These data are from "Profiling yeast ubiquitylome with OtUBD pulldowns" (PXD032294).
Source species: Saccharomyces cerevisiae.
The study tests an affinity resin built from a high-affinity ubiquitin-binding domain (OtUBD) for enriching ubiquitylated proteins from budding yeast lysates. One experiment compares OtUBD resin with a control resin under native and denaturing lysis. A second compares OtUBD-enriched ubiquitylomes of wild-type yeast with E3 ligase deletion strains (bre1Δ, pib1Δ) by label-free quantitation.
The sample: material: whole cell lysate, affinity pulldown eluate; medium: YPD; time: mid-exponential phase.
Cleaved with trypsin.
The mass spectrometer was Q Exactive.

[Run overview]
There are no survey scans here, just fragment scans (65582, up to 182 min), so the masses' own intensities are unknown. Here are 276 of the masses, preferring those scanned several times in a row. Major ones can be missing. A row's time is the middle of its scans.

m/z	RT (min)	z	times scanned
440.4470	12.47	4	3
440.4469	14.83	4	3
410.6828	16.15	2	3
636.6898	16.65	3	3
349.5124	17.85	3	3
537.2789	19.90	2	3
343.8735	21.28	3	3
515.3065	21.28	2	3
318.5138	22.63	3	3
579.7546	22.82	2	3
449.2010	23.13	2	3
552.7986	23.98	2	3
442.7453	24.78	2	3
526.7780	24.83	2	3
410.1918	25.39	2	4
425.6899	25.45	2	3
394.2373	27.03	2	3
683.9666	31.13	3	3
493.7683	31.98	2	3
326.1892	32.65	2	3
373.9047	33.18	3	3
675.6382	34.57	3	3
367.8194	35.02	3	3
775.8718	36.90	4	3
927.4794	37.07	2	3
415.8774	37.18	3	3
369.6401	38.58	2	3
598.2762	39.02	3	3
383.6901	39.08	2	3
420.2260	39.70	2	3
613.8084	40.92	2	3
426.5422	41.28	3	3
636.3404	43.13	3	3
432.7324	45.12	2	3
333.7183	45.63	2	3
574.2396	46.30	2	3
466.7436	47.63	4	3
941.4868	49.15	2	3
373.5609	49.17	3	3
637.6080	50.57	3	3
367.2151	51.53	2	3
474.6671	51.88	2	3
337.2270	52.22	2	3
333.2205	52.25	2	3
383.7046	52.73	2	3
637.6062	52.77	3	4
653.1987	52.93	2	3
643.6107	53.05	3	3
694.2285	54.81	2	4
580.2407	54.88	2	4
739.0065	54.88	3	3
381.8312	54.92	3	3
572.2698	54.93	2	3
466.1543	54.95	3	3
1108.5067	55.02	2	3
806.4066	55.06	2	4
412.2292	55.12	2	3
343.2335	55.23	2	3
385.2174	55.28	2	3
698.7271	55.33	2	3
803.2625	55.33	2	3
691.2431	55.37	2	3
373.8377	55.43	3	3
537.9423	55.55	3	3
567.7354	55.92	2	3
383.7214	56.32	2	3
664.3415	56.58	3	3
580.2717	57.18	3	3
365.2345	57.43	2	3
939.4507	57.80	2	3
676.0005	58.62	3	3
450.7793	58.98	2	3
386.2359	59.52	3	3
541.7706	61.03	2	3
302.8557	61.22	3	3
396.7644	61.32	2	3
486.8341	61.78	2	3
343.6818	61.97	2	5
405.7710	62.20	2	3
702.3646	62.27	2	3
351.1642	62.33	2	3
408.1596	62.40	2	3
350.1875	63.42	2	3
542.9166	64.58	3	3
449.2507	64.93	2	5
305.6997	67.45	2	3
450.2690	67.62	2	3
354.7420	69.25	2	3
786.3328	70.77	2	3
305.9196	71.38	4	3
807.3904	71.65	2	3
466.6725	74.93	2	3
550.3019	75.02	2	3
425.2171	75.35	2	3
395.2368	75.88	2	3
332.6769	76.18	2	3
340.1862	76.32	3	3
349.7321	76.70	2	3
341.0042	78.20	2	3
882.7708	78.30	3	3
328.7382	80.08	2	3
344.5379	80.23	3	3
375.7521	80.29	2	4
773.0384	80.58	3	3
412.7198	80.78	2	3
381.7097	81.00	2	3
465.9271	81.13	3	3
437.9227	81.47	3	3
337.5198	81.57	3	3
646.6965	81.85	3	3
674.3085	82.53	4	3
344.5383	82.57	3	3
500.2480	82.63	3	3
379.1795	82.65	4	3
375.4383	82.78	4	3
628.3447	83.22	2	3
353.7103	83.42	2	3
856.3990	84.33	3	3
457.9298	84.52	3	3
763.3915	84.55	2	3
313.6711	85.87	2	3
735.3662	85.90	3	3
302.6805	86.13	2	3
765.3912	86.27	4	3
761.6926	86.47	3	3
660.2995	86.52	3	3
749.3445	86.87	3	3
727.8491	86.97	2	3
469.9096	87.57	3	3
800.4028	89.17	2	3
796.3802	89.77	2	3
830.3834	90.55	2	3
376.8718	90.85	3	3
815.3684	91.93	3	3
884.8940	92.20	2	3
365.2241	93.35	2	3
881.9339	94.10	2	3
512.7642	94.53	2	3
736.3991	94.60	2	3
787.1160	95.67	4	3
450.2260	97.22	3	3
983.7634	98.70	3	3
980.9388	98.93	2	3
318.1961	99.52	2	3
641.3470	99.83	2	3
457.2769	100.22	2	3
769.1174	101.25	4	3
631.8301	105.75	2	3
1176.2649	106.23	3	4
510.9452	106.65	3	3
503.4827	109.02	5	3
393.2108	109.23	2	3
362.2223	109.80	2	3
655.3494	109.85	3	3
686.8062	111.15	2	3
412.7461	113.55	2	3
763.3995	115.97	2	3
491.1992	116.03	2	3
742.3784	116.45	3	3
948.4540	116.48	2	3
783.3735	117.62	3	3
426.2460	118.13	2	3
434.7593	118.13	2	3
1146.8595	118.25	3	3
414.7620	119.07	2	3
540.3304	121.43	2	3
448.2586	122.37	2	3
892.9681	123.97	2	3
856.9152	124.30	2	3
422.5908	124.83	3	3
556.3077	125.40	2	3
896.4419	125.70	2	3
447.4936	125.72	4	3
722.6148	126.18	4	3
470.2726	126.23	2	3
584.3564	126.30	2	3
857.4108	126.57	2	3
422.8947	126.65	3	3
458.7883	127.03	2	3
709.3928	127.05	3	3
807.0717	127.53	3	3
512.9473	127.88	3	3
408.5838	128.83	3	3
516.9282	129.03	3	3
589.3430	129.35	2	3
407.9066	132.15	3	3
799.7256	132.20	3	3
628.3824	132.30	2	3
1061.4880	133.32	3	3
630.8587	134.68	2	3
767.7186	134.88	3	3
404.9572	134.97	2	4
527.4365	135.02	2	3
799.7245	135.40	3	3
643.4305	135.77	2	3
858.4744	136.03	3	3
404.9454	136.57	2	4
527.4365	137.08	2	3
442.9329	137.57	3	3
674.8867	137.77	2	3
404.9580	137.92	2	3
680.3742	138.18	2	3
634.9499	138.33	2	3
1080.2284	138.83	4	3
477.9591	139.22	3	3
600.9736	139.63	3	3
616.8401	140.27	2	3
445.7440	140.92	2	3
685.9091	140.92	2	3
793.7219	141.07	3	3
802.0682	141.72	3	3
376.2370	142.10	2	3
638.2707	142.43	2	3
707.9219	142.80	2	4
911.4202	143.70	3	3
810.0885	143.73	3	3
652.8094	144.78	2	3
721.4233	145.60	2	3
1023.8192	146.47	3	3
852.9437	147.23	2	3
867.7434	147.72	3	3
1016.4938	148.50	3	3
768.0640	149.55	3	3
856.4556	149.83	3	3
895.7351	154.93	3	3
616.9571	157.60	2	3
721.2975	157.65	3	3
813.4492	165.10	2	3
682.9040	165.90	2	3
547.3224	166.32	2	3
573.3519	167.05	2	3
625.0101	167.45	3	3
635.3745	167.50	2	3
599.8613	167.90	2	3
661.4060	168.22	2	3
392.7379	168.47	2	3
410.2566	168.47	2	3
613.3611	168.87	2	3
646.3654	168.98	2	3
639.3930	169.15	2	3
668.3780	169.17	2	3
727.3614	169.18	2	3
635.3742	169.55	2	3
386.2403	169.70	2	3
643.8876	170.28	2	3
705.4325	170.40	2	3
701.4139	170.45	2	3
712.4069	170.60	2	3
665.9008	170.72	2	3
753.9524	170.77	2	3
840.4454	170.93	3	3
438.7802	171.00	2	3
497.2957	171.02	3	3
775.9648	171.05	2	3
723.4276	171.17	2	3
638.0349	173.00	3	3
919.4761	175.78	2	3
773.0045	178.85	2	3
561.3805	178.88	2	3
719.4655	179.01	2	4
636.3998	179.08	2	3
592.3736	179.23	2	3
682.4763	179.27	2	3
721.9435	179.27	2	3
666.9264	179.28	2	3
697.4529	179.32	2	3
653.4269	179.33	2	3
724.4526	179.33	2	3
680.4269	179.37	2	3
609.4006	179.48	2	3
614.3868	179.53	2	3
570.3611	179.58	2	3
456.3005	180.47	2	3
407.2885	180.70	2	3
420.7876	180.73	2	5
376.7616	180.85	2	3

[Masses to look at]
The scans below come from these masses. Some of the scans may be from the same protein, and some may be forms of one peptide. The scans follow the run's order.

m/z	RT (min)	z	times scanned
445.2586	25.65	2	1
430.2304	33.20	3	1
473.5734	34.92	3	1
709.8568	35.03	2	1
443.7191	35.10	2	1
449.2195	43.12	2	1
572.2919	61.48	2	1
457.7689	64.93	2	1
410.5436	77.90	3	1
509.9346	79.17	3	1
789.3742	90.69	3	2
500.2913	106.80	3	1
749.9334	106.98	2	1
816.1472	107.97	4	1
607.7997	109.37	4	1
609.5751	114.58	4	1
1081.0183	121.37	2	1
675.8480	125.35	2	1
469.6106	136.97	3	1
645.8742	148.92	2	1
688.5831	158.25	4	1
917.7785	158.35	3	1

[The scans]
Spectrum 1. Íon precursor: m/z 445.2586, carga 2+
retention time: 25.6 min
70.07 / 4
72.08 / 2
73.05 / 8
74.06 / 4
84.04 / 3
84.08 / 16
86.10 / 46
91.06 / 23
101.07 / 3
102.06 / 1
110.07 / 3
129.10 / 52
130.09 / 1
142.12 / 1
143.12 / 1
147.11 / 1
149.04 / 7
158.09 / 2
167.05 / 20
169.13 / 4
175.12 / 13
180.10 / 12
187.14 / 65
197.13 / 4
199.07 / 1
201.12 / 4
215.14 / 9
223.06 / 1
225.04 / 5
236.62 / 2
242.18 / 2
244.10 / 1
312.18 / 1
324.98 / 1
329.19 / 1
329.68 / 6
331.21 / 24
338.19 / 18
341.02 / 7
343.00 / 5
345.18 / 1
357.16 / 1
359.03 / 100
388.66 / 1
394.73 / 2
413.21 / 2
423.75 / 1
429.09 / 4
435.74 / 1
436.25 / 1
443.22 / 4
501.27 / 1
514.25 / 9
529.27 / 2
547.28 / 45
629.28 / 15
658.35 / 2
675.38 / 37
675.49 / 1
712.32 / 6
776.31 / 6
Possible sequences: {"TLKTDGVR": "98%"}
Source protein: Fatty acid synthase subunit alpha (FAS2, P19097)
Explained peaks: {"175.12": "y1", "331.21": "y3", "547.28": "y5", "675.38": "y6", "338.19": "y6^2+", "394.73": "y7^2+", "215.14": "b2", "158.09": "y1-17", "529.27": "y5-18", "658.35": "y6-17", "329.19": "y6-18^2+", "329.68": "y6-17^2+", "197.13": "b2-18", "74.06": "a1", "187.14": "a2", "436.25": "precursor-18^2+", "242.18": "int LK", "345.18": "int KTD", "72.08": "Imm-V", "84.08": "Imm-K-17", "86.10": "Imm-L/I"}

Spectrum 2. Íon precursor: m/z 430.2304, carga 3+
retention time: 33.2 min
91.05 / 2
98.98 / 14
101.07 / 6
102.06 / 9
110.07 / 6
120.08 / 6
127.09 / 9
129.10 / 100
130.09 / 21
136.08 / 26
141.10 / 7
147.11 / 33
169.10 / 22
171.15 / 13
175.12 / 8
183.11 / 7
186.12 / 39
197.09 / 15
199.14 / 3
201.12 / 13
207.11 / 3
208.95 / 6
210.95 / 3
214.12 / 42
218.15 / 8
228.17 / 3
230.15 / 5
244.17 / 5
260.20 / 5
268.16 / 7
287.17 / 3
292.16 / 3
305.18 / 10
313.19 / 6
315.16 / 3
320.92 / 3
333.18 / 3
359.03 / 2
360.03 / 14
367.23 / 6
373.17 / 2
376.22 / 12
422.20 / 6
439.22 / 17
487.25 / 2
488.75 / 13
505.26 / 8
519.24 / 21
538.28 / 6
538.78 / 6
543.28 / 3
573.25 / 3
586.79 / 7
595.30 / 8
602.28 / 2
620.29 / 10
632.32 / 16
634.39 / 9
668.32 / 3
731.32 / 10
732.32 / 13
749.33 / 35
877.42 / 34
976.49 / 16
Possible sequences: {"VNVVKEDEASAK": "99%"}
Source protein: LETM1 domain-containing protein YLH47, mitochondrial (YLH47, Q06493)
Explained peaks: {"147.11": "y1", "218.15": "y2", "305.18": "y3", "376.22": "y4", "505.26": "y5", "620.29": "y6", "749.33": "y7", "877.42": "y8", "439.22": "y8^2+", "976.49": "y9", "488.75": "y9^2+", "538.28": "y10^2+", "595.30": "y11^2+", "214.12": "b2", "313.19": "b3", "129.10": "y1-18", "130.09": "y1-17", "201.12": "y2-17", "287.17": "y3-18", "487.25": "y5-18", "602.28": "y6-18", "731.32": "y7-18", "586.79": "y11-17^2+", "197.09": "b2-17", "186.12": "a2", "171.15": "int VV-28", "199.14": "int VV", "228.17": "int VK", "373.17": "int KED", "102.06": "Imm-E", "538.78": "y10^2+ isotope"}

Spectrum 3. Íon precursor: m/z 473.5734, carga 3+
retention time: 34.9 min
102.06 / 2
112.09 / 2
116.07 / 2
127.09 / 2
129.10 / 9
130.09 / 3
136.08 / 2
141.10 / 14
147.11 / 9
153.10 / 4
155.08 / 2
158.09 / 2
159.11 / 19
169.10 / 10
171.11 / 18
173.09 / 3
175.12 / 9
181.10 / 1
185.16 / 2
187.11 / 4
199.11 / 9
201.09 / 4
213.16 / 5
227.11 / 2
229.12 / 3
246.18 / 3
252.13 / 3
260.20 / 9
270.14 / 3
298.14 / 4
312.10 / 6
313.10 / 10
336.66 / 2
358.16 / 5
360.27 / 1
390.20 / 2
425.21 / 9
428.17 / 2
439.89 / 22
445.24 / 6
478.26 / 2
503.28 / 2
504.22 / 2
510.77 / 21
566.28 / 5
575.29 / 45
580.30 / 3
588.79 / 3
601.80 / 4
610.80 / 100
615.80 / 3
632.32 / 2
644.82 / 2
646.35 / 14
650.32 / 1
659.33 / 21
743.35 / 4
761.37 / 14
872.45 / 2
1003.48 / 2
Possible sequences: {"TPAEMSRPATTTR": "99%"}
Source protein: Fatty acid synthase subunit alpha (FAS2, P19097)
Explained peaks: {"175.12": "y1", "478.26": "y4", "646.35": "y6", "445.24": "y8^2+", "510.77": "y9^2+", "575.29": "y10^2+", "610.80": "y11^2+", "659.33": "y12^2+", "439.89": "y12^3+", "199.11": "b2", "270.14": "b3", "158.09": "y1-17", "872.45": "y8-17", "566.28": "y10-18^2+", "601.80": "y11-18^2+", "181.10": "b2-18", "252.13": "b3-18", "171.11": "a2", "141.10": "int PA-28", "155.08": "int AT-18", "169.10": "int PA", "173.09": "int AT", "201.09": "int AE", "298.14": "int PAE", "504.22": "int EMSR", "102.06": "Imm-E", "112.09": "Imm-R-17"}

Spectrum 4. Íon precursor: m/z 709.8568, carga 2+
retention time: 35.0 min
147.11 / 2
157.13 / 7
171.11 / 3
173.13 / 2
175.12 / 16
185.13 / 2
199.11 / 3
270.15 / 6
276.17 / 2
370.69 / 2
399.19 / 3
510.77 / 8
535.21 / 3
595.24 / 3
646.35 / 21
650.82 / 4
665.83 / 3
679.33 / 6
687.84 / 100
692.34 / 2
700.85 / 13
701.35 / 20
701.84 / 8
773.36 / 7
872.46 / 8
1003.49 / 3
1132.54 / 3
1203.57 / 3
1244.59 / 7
The same neutral mass as scan 3, at another charge and at about the same time. Recurring here: that scan's b2, b3, y1, y6 and y9^2+.
Possible sequences: {"TPAEMSRPATTTR": "99%"}
Source protein: Fatty acid synthase subunit alpha (FAS2, P19097)
Explained peaks: {"175.12": "y1", "276.17": "y2", "646.35": "y6", "510.77": "y9^2+", "199.11": "b2", "270.15": "b3", "399.19": "b4", "773.36": "b7", "1244.59": "b12", "872.46": "y8-17", "1003.49": "y9-17", "1132.54": "y10-17", "1203.57": "y11-17", "650.82": "y12-17^2+", "171.11": "a2", "700.85": "precursor-18^2+", "701.35": "precursor-17^2+"}

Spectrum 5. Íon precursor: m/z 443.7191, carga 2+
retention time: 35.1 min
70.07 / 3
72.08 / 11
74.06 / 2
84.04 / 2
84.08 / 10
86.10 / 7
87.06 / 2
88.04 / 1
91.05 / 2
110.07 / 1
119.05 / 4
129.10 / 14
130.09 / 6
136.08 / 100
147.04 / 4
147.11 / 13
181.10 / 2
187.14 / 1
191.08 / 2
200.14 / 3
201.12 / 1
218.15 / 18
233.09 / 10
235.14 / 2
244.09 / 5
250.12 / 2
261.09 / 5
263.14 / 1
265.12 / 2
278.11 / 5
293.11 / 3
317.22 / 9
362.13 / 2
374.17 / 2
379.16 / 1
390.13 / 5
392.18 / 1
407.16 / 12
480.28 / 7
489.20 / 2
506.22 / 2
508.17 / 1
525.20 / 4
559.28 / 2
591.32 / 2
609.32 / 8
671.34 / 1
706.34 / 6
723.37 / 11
Possible sequences: {"YNEYVAK": "99%"}
Source protein: Fatty acid synthase subunit alpha (FAS2, P19097)
Explained peaks: {"147.11": "y1", "218.15": "y2", "317.22": "y3", "480.28": "y4", "609.32": "y5", "723.37": "y6", "278.11": "b2", "407.16": "b3", "129.10": "y1-18", "130.09": "y1-17", "200.14": "y2-18", "201.12": "y2-17", "591.32": "y5-18", "706.34": "y6-17", "261.09": "b2-17", "390.13": "b3-17", "250.12": "a2", "379.16": "a3", "235.14": "int YV-28", "244.09": "int NE", "263.14": "int YV", "265.12": "int EY-28", "293.11": "int EY", "374.17": "int EYV-18", "392.18": "int EYV", "506.22": "int NEYV", "72.08": "Imm-V", "84.04": "Imm-E-18", "84.08": "Imm-K-17", "87.06": "Imm-N", "136.08": "Imm-Y"}

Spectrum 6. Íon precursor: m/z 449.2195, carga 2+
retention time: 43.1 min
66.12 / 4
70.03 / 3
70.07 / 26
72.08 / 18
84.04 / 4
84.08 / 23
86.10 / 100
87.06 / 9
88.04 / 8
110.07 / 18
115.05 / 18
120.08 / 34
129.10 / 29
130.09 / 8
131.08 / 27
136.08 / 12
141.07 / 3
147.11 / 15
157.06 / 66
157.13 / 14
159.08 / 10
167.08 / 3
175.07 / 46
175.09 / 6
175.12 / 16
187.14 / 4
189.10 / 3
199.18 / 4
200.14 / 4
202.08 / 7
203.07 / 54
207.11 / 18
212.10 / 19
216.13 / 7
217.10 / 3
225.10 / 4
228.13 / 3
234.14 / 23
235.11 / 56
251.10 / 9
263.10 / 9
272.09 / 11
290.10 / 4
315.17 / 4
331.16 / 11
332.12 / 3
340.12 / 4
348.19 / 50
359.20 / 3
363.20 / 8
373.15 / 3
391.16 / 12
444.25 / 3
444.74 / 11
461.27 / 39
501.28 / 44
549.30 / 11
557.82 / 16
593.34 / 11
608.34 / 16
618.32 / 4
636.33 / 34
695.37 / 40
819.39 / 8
Possible sequences: {"SDSFINSK": "99%"}
Source protein: Ubiquitin fusion degradation protein 4 (UFD4, P33202)
Explained peaks: {"147.11": "y1", "234.14": "y2", "348.19": "y3", "461.27": "y4", "608.34": "y5", "695.37": "y6", "203.07": "b2", "290.10": "b3", "129.10": "y1-18", "130.09": "y1-17", "216.13": "y2-18", "331.16": "y3-17", "444.25": "y4-17", "272.09": "b3-18", "175.07": "a2", "200.14": "int IN-28", "202.08": "int NS", "207.11": "int SF-28", "217.10": "int SF-18", "228.13": "int IN", "235.11": "int SF", "315.17": "int INS", "84.08": "Imm-K-17", "86.10": "Imm-L/I", "87.06": "Imm-N", "88.04": "Imm-D", "120.08": "Imm-F"}

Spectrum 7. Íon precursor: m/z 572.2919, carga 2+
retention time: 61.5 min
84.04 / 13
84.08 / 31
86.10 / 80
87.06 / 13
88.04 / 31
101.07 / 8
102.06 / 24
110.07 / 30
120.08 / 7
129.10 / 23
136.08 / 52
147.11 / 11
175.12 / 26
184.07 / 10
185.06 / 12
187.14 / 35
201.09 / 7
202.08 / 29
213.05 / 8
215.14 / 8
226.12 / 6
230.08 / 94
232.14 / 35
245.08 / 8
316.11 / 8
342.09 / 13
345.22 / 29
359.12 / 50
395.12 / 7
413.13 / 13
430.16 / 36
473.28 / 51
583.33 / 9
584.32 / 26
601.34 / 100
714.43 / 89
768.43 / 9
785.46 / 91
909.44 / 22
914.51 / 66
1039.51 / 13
Possible sequences: {"NDEALQQLGR": "99%"}
Source protein: Ubiquitin fusion degradation protein 4 (UFD4, P33202)
Explained peaks: {"175.12": "y1", "232.14": "y2", "345.22": "y3", "473.28": "y4", "601.34": "y5", "714.43": "y6", "785.46": "y7", "914.51": "y8", "230.08": "b2", "359.12": "b3", "430.16": "b4", "584.32": "y5-17", "768.43": "y7-17", "213.05": "b2-17", "342.09": "b3-17", "413.13": "b4-17", "87.06": "a1", "202.08": "a2", "201.09": "int EA", "245.08": "int DE", "316.11": "int DEA", "84.04": "Imm-E-18", "86.10": "Imm-L/I", "88.04": "Imm-D", "101.07": "Imm-Q", "102.06": "Imm-E"}

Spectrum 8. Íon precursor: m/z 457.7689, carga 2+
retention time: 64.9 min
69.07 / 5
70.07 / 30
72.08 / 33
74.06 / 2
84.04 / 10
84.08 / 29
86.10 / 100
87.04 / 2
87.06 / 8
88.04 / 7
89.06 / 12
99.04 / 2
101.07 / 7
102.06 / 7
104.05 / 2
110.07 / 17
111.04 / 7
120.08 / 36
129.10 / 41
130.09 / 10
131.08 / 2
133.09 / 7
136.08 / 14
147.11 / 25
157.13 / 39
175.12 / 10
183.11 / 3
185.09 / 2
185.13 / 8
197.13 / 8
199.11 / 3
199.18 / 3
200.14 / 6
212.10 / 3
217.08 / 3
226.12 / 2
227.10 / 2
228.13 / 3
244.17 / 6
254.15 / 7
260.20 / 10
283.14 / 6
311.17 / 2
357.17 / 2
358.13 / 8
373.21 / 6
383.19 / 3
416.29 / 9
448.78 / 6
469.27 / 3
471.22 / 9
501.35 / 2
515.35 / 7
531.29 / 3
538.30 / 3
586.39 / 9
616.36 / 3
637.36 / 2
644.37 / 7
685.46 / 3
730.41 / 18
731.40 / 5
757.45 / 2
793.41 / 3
Possible sequences: {"AINDQLIK": "95%"}
Source protein: Ubiquitin fusion degradation protein 4 (UFD4, P33202)
Explained peaks: {"147.11": "y1", "260.20": "y2", "616.36": "y5", "730.41": "y6", "185.13": "b2", "129.10": "y1-18", "130.09": "y1-17", "157.13": "a2", "357.17": "int DQL", "358.13": "int NDQ", "471.22": "int INDQ", "84.04": "Imm-Q-17", "84.08": "Imm-K-17", "86.10": "Imm-L/I", "87.06": "Imm-N", "88.04": "Imm-D", "101.07": "Imm-Q"}

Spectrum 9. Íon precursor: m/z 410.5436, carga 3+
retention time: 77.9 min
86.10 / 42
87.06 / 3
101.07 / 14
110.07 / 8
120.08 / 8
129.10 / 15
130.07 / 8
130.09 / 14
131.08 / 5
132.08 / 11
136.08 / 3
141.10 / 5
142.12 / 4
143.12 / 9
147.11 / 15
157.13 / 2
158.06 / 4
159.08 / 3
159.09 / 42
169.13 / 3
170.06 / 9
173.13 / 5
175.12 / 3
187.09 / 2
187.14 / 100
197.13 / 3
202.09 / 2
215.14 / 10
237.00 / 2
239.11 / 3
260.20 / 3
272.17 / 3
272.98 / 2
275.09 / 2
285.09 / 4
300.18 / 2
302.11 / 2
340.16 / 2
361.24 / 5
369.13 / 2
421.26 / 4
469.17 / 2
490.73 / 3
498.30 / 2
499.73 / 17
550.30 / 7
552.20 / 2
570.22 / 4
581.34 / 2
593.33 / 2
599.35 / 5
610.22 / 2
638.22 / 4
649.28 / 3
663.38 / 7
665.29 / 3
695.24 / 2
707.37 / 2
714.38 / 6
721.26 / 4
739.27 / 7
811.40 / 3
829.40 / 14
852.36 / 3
Possible sequences: {"TLWDDTHTIK": "99%"}
Source protein: Ubiquitin fusion degradation protein 4 (UFD4, P33202)
Explained peaks: {"147.11": "y1", "260.20": "y2", "361.24": "y3", "498.30": "y4", "599.35": "y5", "300.18": "y5^2+", "714.38": "y6", "829.40": "y7", "215.14": "b2", "129.10": "y1-18", "130.09": "y1-17", "581.34": "y5-18", "811.40": "y7-18", "499.73": "y8-17^2+", "197.13": "b2-18", "187.14": "a2", "239.11": "int TH", "302.11": "int WD", "340.16": "int THT", "469.17": "int DDTH", "86.10": "Imm-L/I", "110.07": "Imm-H", "159.09": "Imm-W"}

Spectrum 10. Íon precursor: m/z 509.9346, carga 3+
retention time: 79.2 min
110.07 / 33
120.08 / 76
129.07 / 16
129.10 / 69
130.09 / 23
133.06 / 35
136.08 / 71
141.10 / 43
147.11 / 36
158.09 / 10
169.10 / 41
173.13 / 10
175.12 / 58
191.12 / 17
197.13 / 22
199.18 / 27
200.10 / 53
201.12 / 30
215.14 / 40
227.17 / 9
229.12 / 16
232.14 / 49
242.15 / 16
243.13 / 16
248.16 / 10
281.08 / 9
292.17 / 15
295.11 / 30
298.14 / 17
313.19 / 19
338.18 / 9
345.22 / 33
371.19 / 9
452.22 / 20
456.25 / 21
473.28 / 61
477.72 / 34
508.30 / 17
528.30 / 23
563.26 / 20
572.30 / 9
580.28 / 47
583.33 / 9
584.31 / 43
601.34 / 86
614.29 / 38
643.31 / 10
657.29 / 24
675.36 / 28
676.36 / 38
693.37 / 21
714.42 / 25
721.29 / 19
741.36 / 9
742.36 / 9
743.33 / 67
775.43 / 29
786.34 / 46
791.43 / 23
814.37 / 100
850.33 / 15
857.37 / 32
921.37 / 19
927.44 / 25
Against scan 7, the neutral mass is about 384.21 Da heavier. The peaks in common include that scan's y1, y2, y3, y4, y5 and y6. Shifted by that mass: that scan's b2 to 614.29 (b5 here), b3 to 743.33 (b6 here), b4 to 814.37 (b7 here).
Possible sequences: {"DLRNDEALQQLGR": "99%"}
Source protein: Ubiquitin fusion degradation protein 4 (UFD4, P33202)
Explained peaks: {"175.12": "y1", "232.14": "y2", "345.22": "y3", "473.28": "y4", "601.34": "y5", "714.42": "y6", "229.12": "b2", "614.29": "b5", "743.33": "b6", "814.37": "b7", "927.44": "b8", "158.09": "y1-17", "456.25": "y4-17", "584.31": "y5-17", "201.12": "a2", "313.19": "int ALQ"}

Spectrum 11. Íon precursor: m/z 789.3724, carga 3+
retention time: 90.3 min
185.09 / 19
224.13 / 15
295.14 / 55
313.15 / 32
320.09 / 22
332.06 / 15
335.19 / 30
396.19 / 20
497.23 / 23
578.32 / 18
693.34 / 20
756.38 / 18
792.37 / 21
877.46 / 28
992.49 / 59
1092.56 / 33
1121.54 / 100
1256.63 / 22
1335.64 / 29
Possible sequences: {"PSQTTQLAGM(ox)DVEDALDKDSTK": "90%"}
Source protein: Fatty acid synthase subunit alpha (FAS2, P19097)
Explained peaks: {"335.19": "y3", "578.32": "y5", "693.34": "y6", "877.46": "y8", "992.49": "y9", "1121.54": "y10", "1335.64": "y12", "185.09": "b2", "313.15": "b3", "756.38": "b7", "295.14": "b3-18", "396.19": "b4-18", "497.23": "b5-18", "320.09": "int GM(ox)D"}

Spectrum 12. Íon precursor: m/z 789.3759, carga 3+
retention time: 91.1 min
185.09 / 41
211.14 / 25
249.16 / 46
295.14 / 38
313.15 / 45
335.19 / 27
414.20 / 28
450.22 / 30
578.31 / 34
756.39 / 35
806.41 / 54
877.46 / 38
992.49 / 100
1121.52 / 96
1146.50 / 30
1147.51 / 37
Same precursor as scan 11. Shared peaks include scan 11's b2, b3, b7, y3, y5, y8, y9 and y10.
Possible sequences: {"PSQTTQLAGM(ox)DVEDALDKDSTK": "99%"}
Source protein: Fatty acid synthase subunit alpha (FAS2, P19097)
Explained peaks: {"335.19": "y3", "450.22": "y4", "578.31": "y5", "806.41": "y7", "877.46": "y8", "992.49": "y9", "1121.52": "y10", "185.09": "b2", "313.15": "b3", "414.20": "b4", "756.39": "b7", "1146.50": "b11", "295.14": "b3-18", "1147.51": "b11 isotope"}

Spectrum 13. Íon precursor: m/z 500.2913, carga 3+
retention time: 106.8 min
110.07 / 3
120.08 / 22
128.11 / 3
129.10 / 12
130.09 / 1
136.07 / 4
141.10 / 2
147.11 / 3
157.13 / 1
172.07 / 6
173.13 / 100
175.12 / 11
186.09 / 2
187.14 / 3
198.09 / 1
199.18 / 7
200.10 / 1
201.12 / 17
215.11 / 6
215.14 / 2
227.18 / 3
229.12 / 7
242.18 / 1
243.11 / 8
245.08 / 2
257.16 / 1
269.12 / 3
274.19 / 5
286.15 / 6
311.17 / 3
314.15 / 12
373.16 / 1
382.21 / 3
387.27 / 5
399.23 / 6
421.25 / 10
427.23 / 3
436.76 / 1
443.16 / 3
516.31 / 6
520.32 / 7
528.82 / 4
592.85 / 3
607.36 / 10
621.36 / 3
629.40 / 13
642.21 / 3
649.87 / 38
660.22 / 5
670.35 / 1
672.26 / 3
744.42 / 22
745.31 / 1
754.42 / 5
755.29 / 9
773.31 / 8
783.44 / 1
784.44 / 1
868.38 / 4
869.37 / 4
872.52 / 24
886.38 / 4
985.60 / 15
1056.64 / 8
Possible sequences: {"SLGGGAALKDIEIVR": "99%"}
Source protein: Fatty acid synthase subunit alpha (FAS2, P19097)
Explained peaks: {"175.12": "y1", "274.19": "y2", "387.27": "y3", "516.31": "y4", "629.40": "y5", "744.42": "y6", "872.52": "y7", "436.76": "y7^2+", "985.60": "y8", "1056.64": "y9", "528.82": "y9^2+", "592.85": "y11^2+", "621.36": "y12^2+", "649.87": "y13^2+", "201.12": "b2", "257.16": "y2-17", "173.13": "a2", "172.07": "int GGG", "186.09": "int GGA", "200.10": "int GAA", "229.12": "int DI", "242.18": "int LK", "243.11": "int GGGA"}

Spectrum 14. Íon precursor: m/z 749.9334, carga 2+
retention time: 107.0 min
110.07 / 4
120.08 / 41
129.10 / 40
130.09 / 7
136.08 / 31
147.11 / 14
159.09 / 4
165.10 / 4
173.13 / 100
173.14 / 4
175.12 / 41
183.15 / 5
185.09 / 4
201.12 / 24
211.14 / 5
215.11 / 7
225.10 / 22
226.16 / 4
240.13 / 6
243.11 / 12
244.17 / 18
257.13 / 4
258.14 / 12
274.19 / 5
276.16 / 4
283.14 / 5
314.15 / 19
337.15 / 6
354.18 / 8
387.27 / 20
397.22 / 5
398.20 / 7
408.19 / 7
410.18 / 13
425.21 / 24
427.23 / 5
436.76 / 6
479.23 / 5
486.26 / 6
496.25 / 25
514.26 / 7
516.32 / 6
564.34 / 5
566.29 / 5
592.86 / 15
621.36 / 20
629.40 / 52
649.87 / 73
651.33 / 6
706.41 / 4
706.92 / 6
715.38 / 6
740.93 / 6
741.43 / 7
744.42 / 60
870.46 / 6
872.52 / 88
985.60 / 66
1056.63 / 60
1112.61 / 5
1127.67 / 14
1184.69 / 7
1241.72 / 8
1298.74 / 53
The same neutral mass as scan 13, in a different charge state and at about the same time. Recurring here: scan 13's y6, y7, y7^2+, y8, y9, y11^2+, y12^2+ and y13^2+.
Possible sequences: {"SLGGGAALKDIEIVR": "99%"}
Source protein: Fatty acid synthase subunit alpha (FAS2, P19097)
Explained peaks: {"175.12": "y1", "274.19": "y2", "387.27": "y3", "516.32": "y4", "629.40": "y5", "744.42": "y6", "872.52": "y7", "436.76": "y7^2+", "985.60": "y8", "1056.63": "y9", "1127.67": "y10", "564.34": "y10^2+", "1184.69": "y11", "592.86": "y11^2+", "1241.72": "y12", "621.36": "y12^2+", "1298.74": "y13", "649.87": "y13^2+", "706.41": "y14^2+", "201.12": "b2", "258.14": "b3", "514.26": "b7", "870.46": "b10", "1112.61": "b12", "240.13": "b3-18", "354.18": "b5-18", "425.21": "b6-18", "496.25": "b7-18", "173.13": "a2", "486.26": "a7", "740.93": "precursor-18^2+", "741.43": "precursor-17^2+", "243.11": "int GGGA", "706.92": "y14^2+ isotope"}

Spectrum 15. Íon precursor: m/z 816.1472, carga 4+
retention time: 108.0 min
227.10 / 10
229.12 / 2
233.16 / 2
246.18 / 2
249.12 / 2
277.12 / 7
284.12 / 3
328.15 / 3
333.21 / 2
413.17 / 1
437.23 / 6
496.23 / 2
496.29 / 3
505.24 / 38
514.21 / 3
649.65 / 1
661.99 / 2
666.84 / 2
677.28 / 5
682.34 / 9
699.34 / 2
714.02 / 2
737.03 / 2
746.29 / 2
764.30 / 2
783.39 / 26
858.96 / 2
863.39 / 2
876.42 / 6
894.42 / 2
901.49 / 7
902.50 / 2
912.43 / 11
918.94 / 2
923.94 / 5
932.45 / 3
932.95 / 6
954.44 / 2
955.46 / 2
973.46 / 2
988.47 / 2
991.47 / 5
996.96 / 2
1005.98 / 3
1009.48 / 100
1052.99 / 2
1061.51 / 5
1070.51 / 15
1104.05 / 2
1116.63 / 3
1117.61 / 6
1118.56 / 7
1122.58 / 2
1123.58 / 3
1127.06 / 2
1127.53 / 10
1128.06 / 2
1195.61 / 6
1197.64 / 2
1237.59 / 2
Possible sequences: {"ETAEQFKHQHGDKVDIFEIPETGEYSVK": "90%"}
Source protein: Fatty acid synthase subunit alpha (FAS2, P19097)
Explained peaks: {"246.18": "y2", "333.21": "y3", "496.29": "y4", "682.34": "y6", "783.39": "y7", "912.43": "y8", "1009.48": "y9", "505.24": "y9^2+", "1122.58": "y10", "932.45": "b16^2+", "1005.98": "b17^2+", "1070.51": "b18^2+", "714.02": "b18^3+", "1127.06": "b19^2+", "894.42": "y8-18", "991.47": "y9-18", "284.12": "b3-18", "413.17": "b4-18", "954.44": "b8-17", "923.94": "b16-17^2+", "996.96": "b17-18^2+", "1061.51": "b18-18^2+", "227.10": "int PE", "229.12": "int DI", "249.12": "int FE-28", "277.12": "int FE", "328.15": "int PET", "514.21": "int PETGE", "677.28": "int PETGEY", "1123.58": "y10 isotope"}

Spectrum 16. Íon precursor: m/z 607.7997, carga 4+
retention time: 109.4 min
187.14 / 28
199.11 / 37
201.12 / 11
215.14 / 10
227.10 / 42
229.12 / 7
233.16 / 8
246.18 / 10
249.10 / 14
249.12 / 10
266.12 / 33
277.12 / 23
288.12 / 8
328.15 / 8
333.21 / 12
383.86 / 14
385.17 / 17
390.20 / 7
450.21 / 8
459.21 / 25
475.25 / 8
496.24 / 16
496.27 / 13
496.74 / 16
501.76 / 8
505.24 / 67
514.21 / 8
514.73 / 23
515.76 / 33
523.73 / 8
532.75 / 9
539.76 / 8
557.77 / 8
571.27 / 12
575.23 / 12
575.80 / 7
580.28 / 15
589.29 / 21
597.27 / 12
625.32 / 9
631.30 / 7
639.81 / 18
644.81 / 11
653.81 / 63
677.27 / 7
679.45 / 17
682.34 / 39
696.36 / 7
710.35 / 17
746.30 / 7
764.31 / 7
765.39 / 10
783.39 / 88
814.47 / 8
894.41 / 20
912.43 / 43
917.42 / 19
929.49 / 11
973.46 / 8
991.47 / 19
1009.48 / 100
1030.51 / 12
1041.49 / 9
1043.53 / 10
Against scan 15, the neutral mass is about 833.39 Da lighter. Shared peaks include scan 15's y2, y3, y4, y6, y7, y8, y9 and y9^2+. Shifted by that mass, divided by the ion's charge: scan 15's b16^2+ to 515.76 (b9^2+ here), b17^2+ to 589.29 (b10^2+ here), b18^2+ to 653.81 (b11^2+ here), b19^2+ to 710.35 (b12^2+ here).
Possible sequences: {"HQHGDKVDIFEIPETGEYSVK": "99%"}
Source protein: Fatty acid synthase subunit alpha (FAS2, P19097)
Explained peaks: {"246.18": "y2", "333.21": "y3", "496.27": "y4", "625.32": "y5", "682.34": "y6", "783.39": "y7", "912.43": "y8", "1009.48": "y9", "505.24": "y9^2+", "266.12": "b2", "575.23": "b5", "288.12": "b5^2+", "917.42": "b8", "459.21": "b8^2+", "1030.51": "b9", "515.76": "b9^2+", "589.29": "b10^2+", "653.81": "b11^2+", "710.35": "b12^2+", "894.41": "y8-18", "991.47": "y9-18", "496.24": "y9-18^2+", "249.10": "b2-17", "385.17": "b3-18", "450.21": "b8-18^2+", "644.81": "b11-18^2+", "199.11": "int PE-28", "201.12": "int DI-28", "227.10": "int PE", "229.12": "int DI", "249.12": "int FE-28", "277.12": "int FE", "328.15": "int PET", "390.20": "int IFE", "514.21": "int PETGE", "677.27": "int PETGEY", "496.74": "y9-18^2+ isotope"}

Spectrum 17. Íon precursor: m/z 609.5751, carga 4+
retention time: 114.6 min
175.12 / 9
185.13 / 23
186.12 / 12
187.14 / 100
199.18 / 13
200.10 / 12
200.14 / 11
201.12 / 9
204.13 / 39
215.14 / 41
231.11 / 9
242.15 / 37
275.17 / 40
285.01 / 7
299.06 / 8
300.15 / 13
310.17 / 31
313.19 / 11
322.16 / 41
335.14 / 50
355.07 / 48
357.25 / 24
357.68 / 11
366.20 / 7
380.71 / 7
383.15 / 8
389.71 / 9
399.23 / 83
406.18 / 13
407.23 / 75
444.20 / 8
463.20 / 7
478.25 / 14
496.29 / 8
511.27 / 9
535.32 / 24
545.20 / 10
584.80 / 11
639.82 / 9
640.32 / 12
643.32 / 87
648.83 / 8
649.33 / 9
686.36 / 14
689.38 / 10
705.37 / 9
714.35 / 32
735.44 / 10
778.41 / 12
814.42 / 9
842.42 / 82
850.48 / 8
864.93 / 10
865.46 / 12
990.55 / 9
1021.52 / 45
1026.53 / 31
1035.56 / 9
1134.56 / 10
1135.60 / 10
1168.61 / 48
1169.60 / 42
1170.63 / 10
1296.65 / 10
Possible sequences: {"RLEPM(ox)AQLAIQFGNDSIKPYK": "99%"}
Source protein: NADPH-dependent 1-acyldihydroxyacetone phosphate reductase (AYR1, P40471)
Explained peaks: {"310.17": "y2", "407.23": "y3", "535.32": "y4", "735.44": "y6", "850.48": "y7", "1021.52": "y9", "511.27": "y9^2+", "1168.61": "y10", "584.80": "y10^2+", "1296.65": "y11", "648.83": "y11^2+", "705.37": "y12^2+", "399.23": "b3", "496.29": "b4", "643.32": "b5", "322.16": "b5^2+", "714.35": "b6", "357.68": "b6^2+", "842.42": "b7", "478.25": "b8^2+", "1026.53": "b9", "639.82": "y11-18^2+", "640.32": "y11-17^2+", "686.36": "a6", "814.42": "a7", "185.13": "int LA", "200.10": "int AQ", "201.12": "int SI", "242.15": "int QL", "313.19": "int AQL", "649.33": "y11^2+ isotope"}

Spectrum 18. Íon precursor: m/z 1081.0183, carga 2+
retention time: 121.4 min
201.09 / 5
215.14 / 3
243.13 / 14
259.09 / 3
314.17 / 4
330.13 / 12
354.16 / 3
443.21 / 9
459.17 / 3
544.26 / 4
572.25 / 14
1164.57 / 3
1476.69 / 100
Possible sequences: {"LEAEEIPSEDQNEFLLER": "90%"}
Source protein: Fatty acid synthase subunit alpha (FAS2, P19097)
Explained peaks: {"1476.69": "y12", "243.13": "b2", "314.17": "b3", "443.21": "b4", "572.25": "b5", "215.14": "a2", "544.26": "a5", "201.09": "int EA", "259.09": "int EE", "330.13": "int EAE", "459.17": "int EAEE"}

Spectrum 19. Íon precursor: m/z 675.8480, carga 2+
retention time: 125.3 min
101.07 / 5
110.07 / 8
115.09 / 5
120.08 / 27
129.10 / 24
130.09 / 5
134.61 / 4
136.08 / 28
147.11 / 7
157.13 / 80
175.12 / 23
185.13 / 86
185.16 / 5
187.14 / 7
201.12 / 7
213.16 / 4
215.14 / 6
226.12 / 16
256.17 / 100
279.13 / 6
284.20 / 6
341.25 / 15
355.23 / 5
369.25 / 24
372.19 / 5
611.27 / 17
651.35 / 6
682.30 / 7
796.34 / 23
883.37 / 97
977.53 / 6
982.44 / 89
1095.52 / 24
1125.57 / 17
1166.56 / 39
Possible sequences: {"AIAIVSNAC(mmts)SSIR": "99%"}
Source protein: Ubiquitin fusion degradation protein 4 (UFD4, P33202)
Explained peaks: {"175.12": "y1", "611.27": "y5", "682.30": "y6", "796.34": "y7", "883.37": "y8", "982.44": "y9", "1095.52": "y10", "1166.56": "y11", "185.13": "b2", "256.17": "b3", "369.25": "b4", "157.13": "a2", "341.25": "a4", "185.16": "int IV-28", "201.12": "int SI", "213.16": "int IV", "284.20": "int AIV", "372.19": "int VSNA"}

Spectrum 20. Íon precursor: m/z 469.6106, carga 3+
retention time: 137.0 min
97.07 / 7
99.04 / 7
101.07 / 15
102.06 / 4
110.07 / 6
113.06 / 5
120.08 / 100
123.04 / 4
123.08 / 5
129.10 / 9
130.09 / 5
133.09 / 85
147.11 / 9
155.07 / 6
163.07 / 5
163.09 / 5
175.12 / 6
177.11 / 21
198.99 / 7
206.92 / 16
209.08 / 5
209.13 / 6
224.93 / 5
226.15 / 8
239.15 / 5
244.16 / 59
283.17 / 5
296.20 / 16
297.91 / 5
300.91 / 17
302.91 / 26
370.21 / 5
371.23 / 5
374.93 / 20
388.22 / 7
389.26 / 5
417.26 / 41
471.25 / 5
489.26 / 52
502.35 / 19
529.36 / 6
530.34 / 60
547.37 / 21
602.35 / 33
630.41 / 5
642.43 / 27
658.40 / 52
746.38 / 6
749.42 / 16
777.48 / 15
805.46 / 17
Possible sequences: {"RLFLQFLTGSPK": "99%"}
Source protein: Ubiquitin fusion degradation protein 4 (UFD4, P33202)
Explained peaks: {"147.11": "y1", "244.16": "y2", "388.22": "y4", "489.26": "y5", "602.35": "y6", "749.42": "y7", "417.26": "b3", "530.34": "b4", "658.40": "b5", "805.46": "b6", "129.10": "y1-18", "130.09": "y1-17", "226.15": "y2-18", "370.21": "y4-18", "471.25": "y5-18", "389.26": "a3", "502.35": "a4", "777.48": "a6", "101.07": "Imm-Q", "120.08": "Imm-F"}

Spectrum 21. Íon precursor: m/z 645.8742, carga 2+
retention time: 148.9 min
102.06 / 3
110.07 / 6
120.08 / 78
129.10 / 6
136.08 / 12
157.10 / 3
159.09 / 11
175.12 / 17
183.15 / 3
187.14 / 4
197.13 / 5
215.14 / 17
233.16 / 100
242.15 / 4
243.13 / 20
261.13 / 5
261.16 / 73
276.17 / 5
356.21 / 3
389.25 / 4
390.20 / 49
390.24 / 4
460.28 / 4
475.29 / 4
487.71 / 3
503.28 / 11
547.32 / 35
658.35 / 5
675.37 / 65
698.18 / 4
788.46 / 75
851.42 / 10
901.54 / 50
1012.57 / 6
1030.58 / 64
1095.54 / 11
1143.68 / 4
Possible sequences: {"FLEILQSALTR": "99%"}
Source protein: Ubiquitin fusion degradation protein 4 (UFD4, P33202)
Explained peaks: {"175.12": "y1", "276.17": "y2", "389.25": "y3", "460.28": "y4", "547.32": "y5", "675.37": "y6", "788.46": "y7", "901.54": "y8", "1030.58": "y9", "1143.68": "y10", "261.16": "b2", "390.20": "b3", "503.28": "b4", "658.35": "y6-17", "1012.57": "y9-18", "233.16": "a2", "475.29": "a4", "187.14": "int LT-28", "197.13": "int LT-18", "215.14": "int LT", "242.15": "int LQ", "243.13": "int LE", "356.21": "int LEI", "102.06": "Imm-E", "120.08": "Imm-F"}

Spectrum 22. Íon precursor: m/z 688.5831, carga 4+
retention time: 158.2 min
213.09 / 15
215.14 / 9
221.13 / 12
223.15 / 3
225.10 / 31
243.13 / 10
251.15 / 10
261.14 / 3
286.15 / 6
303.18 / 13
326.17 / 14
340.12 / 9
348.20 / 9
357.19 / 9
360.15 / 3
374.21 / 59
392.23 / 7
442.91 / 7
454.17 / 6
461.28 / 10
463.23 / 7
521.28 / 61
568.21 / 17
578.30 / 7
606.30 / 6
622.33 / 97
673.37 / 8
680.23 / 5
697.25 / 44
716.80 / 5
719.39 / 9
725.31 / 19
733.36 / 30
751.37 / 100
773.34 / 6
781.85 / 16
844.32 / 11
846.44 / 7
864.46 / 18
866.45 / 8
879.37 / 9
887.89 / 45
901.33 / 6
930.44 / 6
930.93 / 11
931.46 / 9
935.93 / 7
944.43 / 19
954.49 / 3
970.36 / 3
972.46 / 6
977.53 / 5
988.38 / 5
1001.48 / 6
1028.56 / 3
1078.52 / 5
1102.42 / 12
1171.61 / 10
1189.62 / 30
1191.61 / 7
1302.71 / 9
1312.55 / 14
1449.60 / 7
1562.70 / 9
Possible sequences: {"SHDNNEFGSNPLHLPDILETFAQR": "99%"}
Source protein: Ubiquitin fusion degradation protein 4 (UFD4, P33202)
Explained peaks: {"303.18": "y2", "374.21": "y3", "521.28": "y4", "261.14": "y4^2+", "622.33": "y5", "751.37": "y6", "864.46": "y7", "977.53": "y8", "1189.62": "y10", "1302.71": "y11", "954.49": "y17^2+", "225.10": "b2", "340.12": "b3", "454.17": "b4", "568.21": "b5", "697.25": "b6", "844.32": "b7", "901.33": "b8", "988.38": "b9", "1102.42": "b10", "1312.55": "b12", "1449.60": "b13", "725.31": "b13^2+", "1562.70": "b14", "781.85": "b14^2+", "887.89": "b16^2+", "944.43": "b17^2+", "286.15": "y2-17", "357.19": "y3-17", "733.36": "y6-18", "846.44": "y7-18", "1171.61": "y10-18", "680.23": "b6-17", "970.36": "b9-18", "716.80": "b13-17^2+", "773.34": "b14-17^2+", "879.37": "b16-17^2+", "935.93": "b17-17^2+", "213.09": "int PD", "215.14": "int LE-28", "223.15": "int LH-28", "243.13": "int LE", "251.15": "int LH", "326.17": "int LPD", "348.20": "int PLH", "461.28": "int PLHL", "463.23": "int HLPD", "673.37": "int PLHLPD"}

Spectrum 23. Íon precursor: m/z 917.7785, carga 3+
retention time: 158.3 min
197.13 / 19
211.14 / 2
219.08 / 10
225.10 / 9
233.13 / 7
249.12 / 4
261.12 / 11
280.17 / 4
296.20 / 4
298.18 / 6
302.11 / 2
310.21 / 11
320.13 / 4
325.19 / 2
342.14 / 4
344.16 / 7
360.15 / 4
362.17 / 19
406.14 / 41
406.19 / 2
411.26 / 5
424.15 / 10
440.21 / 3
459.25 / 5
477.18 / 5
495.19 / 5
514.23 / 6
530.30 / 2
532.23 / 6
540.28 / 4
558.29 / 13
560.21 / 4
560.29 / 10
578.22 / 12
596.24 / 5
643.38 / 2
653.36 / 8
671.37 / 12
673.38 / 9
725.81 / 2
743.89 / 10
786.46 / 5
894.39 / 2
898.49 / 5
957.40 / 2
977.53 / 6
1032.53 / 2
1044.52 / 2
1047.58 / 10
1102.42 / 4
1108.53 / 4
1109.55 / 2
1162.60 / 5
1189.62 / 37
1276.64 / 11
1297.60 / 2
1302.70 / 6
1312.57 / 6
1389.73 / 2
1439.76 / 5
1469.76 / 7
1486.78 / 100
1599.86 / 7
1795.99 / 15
The same neutral mass as scan 22, at another charge and at about the same time. Shared peaks include that scan's b2, b10, b12, y8, y10 and y11.
Possible sequences: {"SHDNNEFGSNPLHLPDILETFAQR": "90%"}
Source protein: Ubiquitin fusion degradation protein 4 (UFD4, P33202)
Explained peaks: {"977.53": "y8", "1189.62": "y10", "1302.70": "y11", "1439.76": "y12", "225.10": "b2", "1102.42": "b10", "1312.57": "b12", "219.08": "b4-17^2+"}
Probably co-isolated: EFM(ox)ATPYTPVIPINDNFIITHFR (3+), giving b3 424.15, y3 459.25, b4 495.19, y4 560.29, b5 596.24, y5 673.38, y6 786.46, b8 957.40, y9 1162.60, y10 1276.64, y11 1389.73, y12 1486.78, y13 1599.86

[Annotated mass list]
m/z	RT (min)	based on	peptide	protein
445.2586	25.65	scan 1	TLKTDGVR	FAS2
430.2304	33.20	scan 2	VNVVKEDEASAK	YLH47
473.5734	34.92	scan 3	TPAEMSRPATTTR	FAS2
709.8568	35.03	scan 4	TPAEMSRPATTTR	FAS2
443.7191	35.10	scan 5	YNEYVAK	FAS2
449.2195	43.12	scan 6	SDSFINSK	UFD4
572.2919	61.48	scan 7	NDEALQQLGR	UFD4
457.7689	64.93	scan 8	AINDQLIK	UFD4
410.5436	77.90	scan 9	TLWDDTHTIK	UFD4
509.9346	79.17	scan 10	DLRNDEALQQLGR	UFD4
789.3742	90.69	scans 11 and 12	PSQTTQLAGM(ox)DVEDALDKDSTK	FAS2
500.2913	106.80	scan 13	SLGGGAALKDIEIVR	FAS2
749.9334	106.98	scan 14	SLGGGAALKDIEIVR	FAS2
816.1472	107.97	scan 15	ETAEQFKHQHGDKVDIFEIPETGEYSVK	FAS2
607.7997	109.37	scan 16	HQHGDKVDIFEIPETGEYSVK	FAS2
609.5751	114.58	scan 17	RLEPM(ox)AQLAIQFGNDSIKPYK	AYR1
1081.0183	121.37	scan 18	LEAEEIPSEDQNEFLLER	FAS2
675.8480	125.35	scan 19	AIAIVSNAC(mmts)SSIR	UFD4
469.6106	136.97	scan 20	RLFLQFLTGSPK	UFD4
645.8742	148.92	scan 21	FLEILQSALTR	UFD4
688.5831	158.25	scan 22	SHDNNEFGSNPLHLPDILETFAQR	UFD4
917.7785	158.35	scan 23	SHDNNEFGSNPLHLPDILETFAQR	UFD4

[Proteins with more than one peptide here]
- Scans 1, 3, 4, 5, 11, 12, 13, 14, 15, 16 and 18: 8 peptides of Fatty acid synthase subunit alpha (FAS2, P19097). These scans cover residues 590-611, 1139-1166, 1361-1373, 1472-1489, 1630-1637, 1670-1676 and 1827-1841 of its 1887 residues.
- Scans 6, 7, 8, 9, 10, 19, 20, 21, 22 and 23: 9 peptides of Ubiquitin fusion degradation protein 4 (UFD4, P33202). These scans cover residues 105-128, 322-334, 549-556, 798-808, 944-953, 1011-1018, 1085-1097 and 1403-1414 of its 1483 residues.